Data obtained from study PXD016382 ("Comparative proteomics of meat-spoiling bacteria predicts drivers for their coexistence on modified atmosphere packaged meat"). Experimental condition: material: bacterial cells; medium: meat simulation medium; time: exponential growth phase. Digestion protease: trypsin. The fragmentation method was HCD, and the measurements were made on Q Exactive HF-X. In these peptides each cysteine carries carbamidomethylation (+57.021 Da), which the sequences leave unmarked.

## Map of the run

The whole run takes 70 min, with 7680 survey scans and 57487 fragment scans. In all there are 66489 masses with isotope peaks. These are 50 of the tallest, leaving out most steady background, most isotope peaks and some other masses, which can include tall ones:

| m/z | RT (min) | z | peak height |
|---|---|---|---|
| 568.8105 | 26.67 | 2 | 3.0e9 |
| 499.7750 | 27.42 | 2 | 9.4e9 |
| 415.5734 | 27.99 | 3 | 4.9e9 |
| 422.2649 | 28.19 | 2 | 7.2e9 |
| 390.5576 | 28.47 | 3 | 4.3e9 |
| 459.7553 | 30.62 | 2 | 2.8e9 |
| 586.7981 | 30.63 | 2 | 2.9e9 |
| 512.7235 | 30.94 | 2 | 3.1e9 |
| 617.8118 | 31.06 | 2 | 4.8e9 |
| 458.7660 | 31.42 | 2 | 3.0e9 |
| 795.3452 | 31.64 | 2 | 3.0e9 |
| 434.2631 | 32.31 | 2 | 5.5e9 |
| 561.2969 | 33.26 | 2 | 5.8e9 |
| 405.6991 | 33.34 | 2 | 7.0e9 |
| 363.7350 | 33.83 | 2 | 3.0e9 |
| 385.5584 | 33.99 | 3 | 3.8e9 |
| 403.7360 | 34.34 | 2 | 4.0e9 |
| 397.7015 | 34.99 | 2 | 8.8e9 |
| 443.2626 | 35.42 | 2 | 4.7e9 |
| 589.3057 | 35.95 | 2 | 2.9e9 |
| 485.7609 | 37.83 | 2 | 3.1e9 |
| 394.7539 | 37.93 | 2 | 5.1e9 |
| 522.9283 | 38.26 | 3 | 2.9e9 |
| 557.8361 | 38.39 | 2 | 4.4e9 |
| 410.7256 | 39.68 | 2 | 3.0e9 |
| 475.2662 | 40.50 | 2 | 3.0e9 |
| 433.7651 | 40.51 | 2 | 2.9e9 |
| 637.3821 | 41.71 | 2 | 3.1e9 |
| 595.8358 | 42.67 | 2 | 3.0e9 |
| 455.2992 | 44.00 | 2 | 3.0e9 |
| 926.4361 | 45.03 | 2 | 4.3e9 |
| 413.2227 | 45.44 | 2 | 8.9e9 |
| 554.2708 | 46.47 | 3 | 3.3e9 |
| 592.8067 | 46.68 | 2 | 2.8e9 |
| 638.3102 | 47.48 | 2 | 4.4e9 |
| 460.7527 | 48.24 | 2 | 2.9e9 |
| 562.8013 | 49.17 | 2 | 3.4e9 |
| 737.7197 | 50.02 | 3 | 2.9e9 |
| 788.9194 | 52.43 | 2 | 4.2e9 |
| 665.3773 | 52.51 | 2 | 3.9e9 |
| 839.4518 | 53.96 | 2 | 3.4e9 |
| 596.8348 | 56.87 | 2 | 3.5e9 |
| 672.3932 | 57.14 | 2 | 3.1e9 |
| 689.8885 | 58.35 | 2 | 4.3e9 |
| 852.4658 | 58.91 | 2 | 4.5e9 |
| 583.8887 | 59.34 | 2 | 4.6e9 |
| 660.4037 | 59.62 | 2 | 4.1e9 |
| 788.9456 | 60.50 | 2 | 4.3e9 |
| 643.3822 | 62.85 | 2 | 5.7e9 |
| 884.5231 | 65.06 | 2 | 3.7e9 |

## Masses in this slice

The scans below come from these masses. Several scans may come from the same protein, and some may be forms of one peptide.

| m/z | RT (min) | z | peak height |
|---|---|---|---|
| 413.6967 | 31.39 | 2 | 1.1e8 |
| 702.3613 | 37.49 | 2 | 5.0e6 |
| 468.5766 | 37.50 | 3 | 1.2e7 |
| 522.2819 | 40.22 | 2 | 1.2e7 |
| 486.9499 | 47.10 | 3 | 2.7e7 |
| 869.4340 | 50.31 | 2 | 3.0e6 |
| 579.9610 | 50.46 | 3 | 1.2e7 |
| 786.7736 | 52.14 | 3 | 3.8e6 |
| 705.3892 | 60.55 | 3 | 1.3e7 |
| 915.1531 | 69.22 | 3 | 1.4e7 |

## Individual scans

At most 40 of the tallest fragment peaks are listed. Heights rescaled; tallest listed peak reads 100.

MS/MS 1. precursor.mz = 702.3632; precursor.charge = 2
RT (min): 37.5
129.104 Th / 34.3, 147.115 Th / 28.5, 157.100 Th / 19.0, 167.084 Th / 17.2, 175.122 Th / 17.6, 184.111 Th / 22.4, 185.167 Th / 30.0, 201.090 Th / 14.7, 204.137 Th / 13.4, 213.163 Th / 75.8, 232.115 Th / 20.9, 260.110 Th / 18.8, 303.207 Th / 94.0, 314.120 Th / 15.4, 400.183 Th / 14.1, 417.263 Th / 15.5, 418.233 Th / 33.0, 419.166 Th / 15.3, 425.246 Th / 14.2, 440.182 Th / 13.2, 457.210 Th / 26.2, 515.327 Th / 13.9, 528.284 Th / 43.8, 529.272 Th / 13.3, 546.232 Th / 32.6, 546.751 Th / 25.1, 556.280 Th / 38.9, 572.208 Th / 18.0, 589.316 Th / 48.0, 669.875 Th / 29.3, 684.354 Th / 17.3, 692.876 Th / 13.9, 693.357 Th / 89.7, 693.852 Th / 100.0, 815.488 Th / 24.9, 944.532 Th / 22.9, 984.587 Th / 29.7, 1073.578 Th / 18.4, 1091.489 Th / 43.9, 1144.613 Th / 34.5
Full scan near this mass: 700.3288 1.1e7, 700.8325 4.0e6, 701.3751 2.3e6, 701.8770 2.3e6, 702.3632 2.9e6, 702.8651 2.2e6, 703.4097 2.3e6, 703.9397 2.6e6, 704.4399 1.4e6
Ion assignments:
175.12: y1
417.26: y3
589.32: y5
815.49: y7
944.53: y8
1073.58: y9
1144.61: y10
260.11: b2
528.28: y9-H2O++
314.12: b3-NH3
572.21: b5-NH3
232.12: a2
693.36: p-H2O++
693.85: p-NH3++
Best match: QMAEEILGDNKR
Reliability: 99%
Protein: UDP-N-acetylglucosamine 2-epimerase (non-hydrolyzing) (mnaA, A0A2X0PVK8)

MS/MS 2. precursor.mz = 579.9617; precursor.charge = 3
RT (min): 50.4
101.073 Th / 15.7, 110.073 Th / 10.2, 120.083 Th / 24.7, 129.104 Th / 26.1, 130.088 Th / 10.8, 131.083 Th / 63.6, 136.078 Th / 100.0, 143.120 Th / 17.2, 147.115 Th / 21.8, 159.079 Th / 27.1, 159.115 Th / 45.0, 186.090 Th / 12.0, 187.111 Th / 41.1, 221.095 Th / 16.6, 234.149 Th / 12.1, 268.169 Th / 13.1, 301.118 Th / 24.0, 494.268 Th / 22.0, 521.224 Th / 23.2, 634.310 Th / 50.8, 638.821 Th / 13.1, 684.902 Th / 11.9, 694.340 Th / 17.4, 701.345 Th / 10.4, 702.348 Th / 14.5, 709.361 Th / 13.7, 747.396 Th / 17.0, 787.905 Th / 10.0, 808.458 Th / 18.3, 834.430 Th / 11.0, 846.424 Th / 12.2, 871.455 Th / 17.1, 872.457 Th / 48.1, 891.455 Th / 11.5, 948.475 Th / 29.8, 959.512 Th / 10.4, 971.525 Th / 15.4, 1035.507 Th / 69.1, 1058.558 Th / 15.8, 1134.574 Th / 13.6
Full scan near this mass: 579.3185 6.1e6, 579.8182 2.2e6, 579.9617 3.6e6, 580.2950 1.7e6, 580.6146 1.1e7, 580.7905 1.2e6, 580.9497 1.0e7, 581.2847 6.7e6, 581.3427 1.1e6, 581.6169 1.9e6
Ion assignments:
147.12: y1
234.15: y2
494.27: y4
709.36: y6
846.42: y7
959.51: y8
638.82: y10++
787.91: y13++
221.10: b2
129.10: y1-H2O
130.09: y1-NH3
694.34: y11-NH3++
101.07: Q immonium
110.07: H immonium
136.08: Y immonium
Best match: YGIQWMLHSQPYSK
Reliability: 99%
Protein: VOC family protein (CNY62_08895, A0A1D2JZY2)

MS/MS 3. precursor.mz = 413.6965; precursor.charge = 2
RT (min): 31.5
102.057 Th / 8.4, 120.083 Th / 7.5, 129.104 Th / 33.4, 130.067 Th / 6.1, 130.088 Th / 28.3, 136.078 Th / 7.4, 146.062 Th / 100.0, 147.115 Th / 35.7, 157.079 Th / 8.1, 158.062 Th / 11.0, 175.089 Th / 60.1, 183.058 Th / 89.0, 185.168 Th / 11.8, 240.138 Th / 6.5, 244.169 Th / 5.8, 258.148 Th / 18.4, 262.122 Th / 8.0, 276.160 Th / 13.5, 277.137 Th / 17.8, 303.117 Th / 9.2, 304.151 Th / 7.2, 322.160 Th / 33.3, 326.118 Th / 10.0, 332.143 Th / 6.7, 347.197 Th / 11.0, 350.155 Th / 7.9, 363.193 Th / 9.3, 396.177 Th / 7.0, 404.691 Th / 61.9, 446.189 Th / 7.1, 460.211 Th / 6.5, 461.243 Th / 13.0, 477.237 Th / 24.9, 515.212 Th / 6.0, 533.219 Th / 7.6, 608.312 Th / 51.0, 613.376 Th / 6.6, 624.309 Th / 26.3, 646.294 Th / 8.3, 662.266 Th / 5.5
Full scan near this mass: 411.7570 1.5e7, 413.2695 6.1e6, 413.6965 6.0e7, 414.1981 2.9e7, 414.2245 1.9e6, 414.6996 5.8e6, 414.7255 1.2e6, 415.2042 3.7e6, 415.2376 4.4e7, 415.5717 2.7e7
Ion assignments: -
Best match: not identified

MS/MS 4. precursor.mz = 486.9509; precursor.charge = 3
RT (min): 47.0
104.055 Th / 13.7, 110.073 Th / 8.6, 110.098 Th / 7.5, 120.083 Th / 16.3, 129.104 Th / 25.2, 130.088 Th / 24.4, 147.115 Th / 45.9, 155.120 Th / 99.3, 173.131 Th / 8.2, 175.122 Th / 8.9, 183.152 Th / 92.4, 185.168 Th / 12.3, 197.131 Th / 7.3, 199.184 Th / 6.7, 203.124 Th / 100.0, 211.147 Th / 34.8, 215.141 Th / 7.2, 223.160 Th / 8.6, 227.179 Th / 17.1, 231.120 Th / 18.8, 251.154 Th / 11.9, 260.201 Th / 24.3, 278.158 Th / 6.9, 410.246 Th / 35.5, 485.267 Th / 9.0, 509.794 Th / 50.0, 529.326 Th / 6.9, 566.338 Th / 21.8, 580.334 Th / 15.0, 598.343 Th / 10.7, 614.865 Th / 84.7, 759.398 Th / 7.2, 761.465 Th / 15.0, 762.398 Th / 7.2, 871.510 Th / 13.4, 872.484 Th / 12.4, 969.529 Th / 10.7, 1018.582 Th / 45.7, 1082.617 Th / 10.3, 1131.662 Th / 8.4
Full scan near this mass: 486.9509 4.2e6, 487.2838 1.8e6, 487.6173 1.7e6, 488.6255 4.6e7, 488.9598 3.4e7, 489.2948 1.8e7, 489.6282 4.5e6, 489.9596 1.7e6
Ion assignments:
147.12: y1
260.20: y2
871.51: y8
1018.58: y9
509.79: y9++
1131.66: y10
566.34: y10++
614.87: y11++
410.25: y11+++
231.12: b2
129.10: y1-H2O
130.09: y1-NH3
203.12: a2
183.15: int(PI-CO)
211.15: int(PI)
104.06: M immonium
120.08: F immonium
Best match: VMPIFGTRPEAIK
Reliability: 99%
Protein: UDP-N-acetylglucosamine 2-epimerase (non-hydrolyzing) (mnaA, A0A2X0PVK8)

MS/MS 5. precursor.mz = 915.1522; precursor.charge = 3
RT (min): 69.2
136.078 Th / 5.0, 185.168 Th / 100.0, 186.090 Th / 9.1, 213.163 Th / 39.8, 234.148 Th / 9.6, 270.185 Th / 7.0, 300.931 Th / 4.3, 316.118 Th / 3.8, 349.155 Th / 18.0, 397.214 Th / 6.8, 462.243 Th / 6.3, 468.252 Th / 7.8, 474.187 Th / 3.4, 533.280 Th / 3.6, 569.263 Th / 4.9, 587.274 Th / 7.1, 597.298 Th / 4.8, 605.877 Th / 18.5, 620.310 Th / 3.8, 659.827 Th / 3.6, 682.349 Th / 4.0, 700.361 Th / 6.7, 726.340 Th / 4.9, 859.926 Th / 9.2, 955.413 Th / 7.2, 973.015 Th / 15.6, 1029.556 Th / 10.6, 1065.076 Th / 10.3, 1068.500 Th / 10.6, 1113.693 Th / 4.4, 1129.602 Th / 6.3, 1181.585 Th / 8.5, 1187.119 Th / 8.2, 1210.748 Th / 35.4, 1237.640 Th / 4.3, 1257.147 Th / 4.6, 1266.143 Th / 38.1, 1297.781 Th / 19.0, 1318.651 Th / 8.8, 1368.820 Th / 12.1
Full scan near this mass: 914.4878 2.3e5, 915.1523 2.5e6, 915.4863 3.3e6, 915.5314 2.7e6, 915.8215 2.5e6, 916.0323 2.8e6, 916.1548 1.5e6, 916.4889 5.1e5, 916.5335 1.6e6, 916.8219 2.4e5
Ion assignments:
234.15: y2
397.21: y3
468.25: y4
597.30: y5
726.34: y6
955.41: y8
1068.50: y9
1181.59: y10
1318.65: y11
659.83: y11++
859.93: y15++
973.02: y17++
1029.56: y18++
1065.08: y19++
1129.60: y20++
1187.12: y21++
1237.64: y22++
1266.14: y23++
213.16: b2
270.19: b3
1257.15: y23-H2O++
185.17: a2
316.12: int(DEA)
136.08: Y immonium
Best match: LVGTDEALILSEALHLLNDEEAYSK
Reliability: 99%
Protein: UDP-N-acetylglucosamine 2-epimerase (non-hydrolyzing) (mnaA, A0A2X0PVK8)

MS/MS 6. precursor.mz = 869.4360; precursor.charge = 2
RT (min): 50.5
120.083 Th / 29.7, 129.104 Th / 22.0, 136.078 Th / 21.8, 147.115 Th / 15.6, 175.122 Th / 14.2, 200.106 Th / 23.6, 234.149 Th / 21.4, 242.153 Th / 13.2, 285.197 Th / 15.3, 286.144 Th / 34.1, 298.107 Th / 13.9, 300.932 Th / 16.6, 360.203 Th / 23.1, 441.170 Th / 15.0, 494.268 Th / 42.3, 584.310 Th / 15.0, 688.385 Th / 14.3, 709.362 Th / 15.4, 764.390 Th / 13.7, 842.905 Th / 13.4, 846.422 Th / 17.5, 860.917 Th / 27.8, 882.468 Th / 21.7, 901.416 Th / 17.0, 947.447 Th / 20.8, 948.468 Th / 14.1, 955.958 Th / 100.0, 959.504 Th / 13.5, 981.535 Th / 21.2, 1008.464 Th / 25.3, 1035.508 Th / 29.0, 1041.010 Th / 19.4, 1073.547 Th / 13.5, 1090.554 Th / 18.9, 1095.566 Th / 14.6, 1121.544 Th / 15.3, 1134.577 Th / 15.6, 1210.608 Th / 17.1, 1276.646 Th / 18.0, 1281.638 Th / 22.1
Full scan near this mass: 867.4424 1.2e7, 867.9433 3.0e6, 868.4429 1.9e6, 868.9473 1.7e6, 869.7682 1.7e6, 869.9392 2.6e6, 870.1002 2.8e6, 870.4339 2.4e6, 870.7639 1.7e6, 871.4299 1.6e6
The same neutral mass as scan 2, in a different charge state and at about the same time. Shared peaks include that scan's y1, y2, y4, y6, y7 and y8.
Ion assignments:
147.12: y1
234.15: y2
494.27: y4
709.36: y6
846.42: y7
959.50: y8
1090.55: y9
129.10: y1-H2O
860.92: p-NH3++
136.08: Y immonium
Best match: YGIQWMLHSQPYSK
Reliability: 99%
Protein: VOC family protein (CNY62_08895, A0A1D2JZY2)

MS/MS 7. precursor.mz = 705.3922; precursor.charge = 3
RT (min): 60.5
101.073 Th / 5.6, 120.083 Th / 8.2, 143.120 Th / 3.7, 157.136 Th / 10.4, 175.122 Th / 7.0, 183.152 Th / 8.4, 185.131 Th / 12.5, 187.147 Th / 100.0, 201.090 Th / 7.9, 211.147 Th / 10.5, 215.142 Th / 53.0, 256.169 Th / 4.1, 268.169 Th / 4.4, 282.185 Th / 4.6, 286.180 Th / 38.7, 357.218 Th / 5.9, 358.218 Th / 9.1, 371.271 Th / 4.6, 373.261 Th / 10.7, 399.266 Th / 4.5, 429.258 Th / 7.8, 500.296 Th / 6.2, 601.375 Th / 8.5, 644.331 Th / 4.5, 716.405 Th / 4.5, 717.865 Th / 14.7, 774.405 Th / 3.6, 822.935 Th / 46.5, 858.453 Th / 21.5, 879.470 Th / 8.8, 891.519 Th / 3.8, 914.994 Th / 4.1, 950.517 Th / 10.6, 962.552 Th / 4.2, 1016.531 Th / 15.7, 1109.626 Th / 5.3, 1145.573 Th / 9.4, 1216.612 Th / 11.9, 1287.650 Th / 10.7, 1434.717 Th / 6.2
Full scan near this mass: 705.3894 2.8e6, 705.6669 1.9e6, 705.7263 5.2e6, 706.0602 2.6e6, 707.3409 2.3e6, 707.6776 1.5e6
Ion assignments:
175.12: y1
373.26: y3
601.38: y5
716.41: y6
879.47: y7
1016.53: y8
1145.57: y9
1216.61: y10
1287.65: y11
644.33: y11++
1434.72: y12
717.87: y12++
774.41: y13++
822.94: y14++
858.45: y15++
914.99: y16++
950.52: y17++
215.14: b2
286.18: b3
399.27: b4
268.17: b3-H2O
187.15: a2
371.27: a4
157.14: int(LA-CO)
183.15: int(PL-CO)
185.13: int(LA)
201.09: int(AE)
211.15: int(PL)
256.17: int(AIA)
282.19: int(IAP)
358.22: int(PLF)
429.26: int(APLF)
500.30: int(PLFAA)
120.08: F immonium
Best match: TLAIAPLFAAEHYDLDVVR
Reliability: 99%
Protein: Prephenate dehydratase (pheA, A0A1D2L6V8)

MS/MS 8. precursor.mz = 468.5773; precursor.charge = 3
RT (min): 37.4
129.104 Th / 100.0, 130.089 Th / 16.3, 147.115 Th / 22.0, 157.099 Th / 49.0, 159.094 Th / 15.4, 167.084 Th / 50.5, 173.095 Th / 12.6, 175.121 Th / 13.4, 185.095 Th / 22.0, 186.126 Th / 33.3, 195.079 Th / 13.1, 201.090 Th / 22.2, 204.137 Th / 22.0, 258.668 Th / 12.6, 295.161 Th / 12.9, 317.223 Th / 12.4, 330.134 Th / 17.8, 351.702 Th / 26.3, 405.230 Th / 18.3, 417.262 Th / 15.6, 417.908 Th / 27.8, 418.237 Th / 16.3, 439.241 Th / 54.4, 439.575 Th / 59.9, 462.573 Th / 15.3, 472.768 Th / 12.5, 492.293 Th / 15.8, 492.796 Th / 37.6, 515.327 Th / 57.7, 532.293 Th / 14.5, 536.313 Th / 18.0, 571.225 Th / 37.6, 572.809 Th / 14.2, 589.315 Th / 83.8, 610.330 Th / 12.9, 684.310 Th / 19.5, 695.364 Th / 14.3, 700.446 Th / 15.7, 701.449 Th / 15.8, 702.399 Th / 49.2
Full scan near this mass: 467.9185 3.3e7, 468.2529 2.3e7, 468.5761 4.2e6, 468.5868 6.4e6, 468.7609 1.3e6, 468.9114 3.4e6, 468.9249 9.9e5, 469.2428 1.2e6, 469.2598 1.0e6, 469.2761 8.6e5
The same neutral mass as scan 1, in a different charge state and at about the same time. The peaks in common include scan 1's y1, y3 and y5.
Ion assignments:
175.12: y1
417.26: y3
532.29: y4
589.32: y5
295.16: y5++
702.40: y6
351.70: y6++
472.77: y8++
572.81: y10++
571.23: b5-H2O
684.31: b6-H2O
462.57: p-H2O+++
330.13: int(AEE)
Best match: QMAEEILGDNKR
Reliability: 99%
Protein: UDP-N-acetylglucosamine 2-epimerase (non-hydrolyzing) (mnaA, A0A2X0PVK8)

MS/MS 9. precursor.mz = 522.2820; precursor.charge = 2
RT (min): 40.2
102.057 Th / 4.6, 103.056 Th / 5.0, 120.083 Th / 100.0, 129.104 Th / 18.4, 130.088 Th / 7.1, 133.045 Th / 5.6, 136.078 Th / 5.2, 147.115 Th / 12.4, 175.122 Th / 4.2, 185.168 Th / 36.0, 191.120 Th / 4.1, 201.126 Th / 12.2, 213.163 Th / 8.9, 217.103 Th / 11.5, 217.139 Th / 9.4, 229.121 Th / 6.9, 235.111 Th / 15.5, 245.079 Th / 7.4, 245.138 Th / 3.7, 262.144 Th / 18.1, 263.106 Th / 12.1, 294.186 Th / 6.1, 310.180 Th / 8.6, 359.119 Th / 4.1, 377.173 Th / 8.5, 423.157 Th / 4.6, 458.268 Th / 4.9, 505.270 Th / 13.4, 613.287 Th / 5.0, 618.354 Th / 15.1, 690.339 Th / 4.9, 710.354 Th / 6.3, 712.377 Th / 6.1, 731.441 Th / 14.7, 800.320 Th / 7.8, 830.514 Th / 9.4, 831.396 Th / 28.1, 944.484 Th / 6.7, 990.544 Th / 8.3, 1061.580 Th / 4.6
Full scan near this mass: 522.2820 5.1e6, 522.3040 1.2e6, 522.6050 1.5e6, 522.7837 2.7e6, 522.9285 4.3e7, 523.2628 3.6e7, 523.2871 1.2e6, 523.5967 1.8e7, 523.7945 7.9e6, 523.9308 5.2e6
Ion assignments:
147.12: y1
310.18: y2
831.40: y7
944.48: y8
213.16: b2
129.10: y1-H2O
130.09: y1-NH3
185.17: a2
423.16: int(GSYD)
136.08: Y immonium
Best match: VLGSYDVYK
Reliability: 99%
Protein: Prephenate dehydratase (pheA, A0A1D2L6V8)
Probable second peptide in the scan: FDENACVIIKDDK (3+), giving y2 262.14, b2 263.11, y3 377.17, y4 505.27, y5 618.35, y6 731.44, y7 830.51, y8 990.54, y9 1061.58

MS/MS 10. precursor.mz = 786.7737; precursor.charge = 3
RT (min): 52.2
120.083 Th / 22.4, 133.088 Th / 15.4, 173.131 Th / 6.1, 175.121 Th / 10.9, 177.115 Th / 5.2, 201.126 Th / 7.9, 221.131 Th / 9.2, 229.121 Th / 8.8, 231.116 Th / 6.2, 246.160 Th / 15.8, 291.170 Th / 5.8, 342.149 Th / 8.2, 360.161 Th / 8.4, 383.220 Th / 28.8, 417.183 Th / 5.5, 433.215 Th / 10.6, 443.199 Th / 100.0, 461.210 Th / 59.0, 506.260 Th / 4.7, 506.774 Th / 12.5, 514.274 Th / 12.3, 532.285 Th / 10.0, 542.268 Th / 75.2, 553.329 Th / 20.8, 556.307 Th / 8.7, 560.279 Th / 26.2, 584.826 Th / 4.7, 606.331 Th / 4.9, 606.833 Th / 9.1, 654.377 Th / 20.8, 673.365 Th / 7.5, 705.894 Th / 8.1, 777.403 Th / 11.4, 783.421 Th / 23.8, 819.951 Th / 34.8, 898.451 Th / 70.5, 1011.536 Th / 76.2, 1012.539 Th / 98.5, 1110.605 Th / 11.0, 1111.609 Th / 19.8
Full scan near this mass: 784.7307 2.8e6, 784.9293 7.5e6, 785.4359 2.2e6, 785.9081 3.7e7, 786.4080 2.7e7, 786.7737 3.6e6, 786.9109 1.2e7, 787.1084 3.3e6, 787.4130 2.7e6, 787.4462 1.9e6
Ion assignments: -
Best match: no peptide assigned

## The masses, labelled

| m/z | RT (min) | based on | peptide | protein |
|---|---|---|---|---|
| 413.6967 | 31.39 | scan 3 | no label | - |
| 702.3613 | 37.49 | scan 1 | QMAEEILGDNKR | mnaA |
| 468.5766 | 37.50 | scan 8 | QMAEEILGDNKR | mnaA |
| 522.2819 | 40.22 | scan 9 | VLGSYDVYK | pheA |
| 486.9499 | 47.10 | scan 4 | VMPIFGTRPEAIK | mnaA |
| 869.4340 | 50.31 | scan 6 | YGIQWMLHSQPYSK | VOC family protein (A0A1D2JZY2) |
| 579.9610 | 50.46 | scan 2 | YGIQWMLHSQPYSK | VOC family protein (A0A1D2JZY2) |
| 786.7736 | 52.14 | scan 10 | no label | - |
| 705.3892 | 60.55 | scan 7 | TLAIAPLFAAEHYDLDVVR | pheA |
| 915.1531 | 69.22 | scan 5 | LVGTDEALILSEALHLLNDEEAYSK | mnaA |

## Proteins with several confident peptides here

- Scans 1, 4, 5 and 8: 3 peptides of UDP-N-acetylglucosamine 2-epimerase (non-hydrolyzing) (mnaA, A0A2X0PVK8). These scans cover residues 30-42, 271-282 and 342-366 of its 402 residues.
- Scans 7 and 9: 2 peptides of Prephenate dehydratase (pheA, A0A1D2L6V8). These scans cover residues 146-164 and 270-278 of its 280 residues.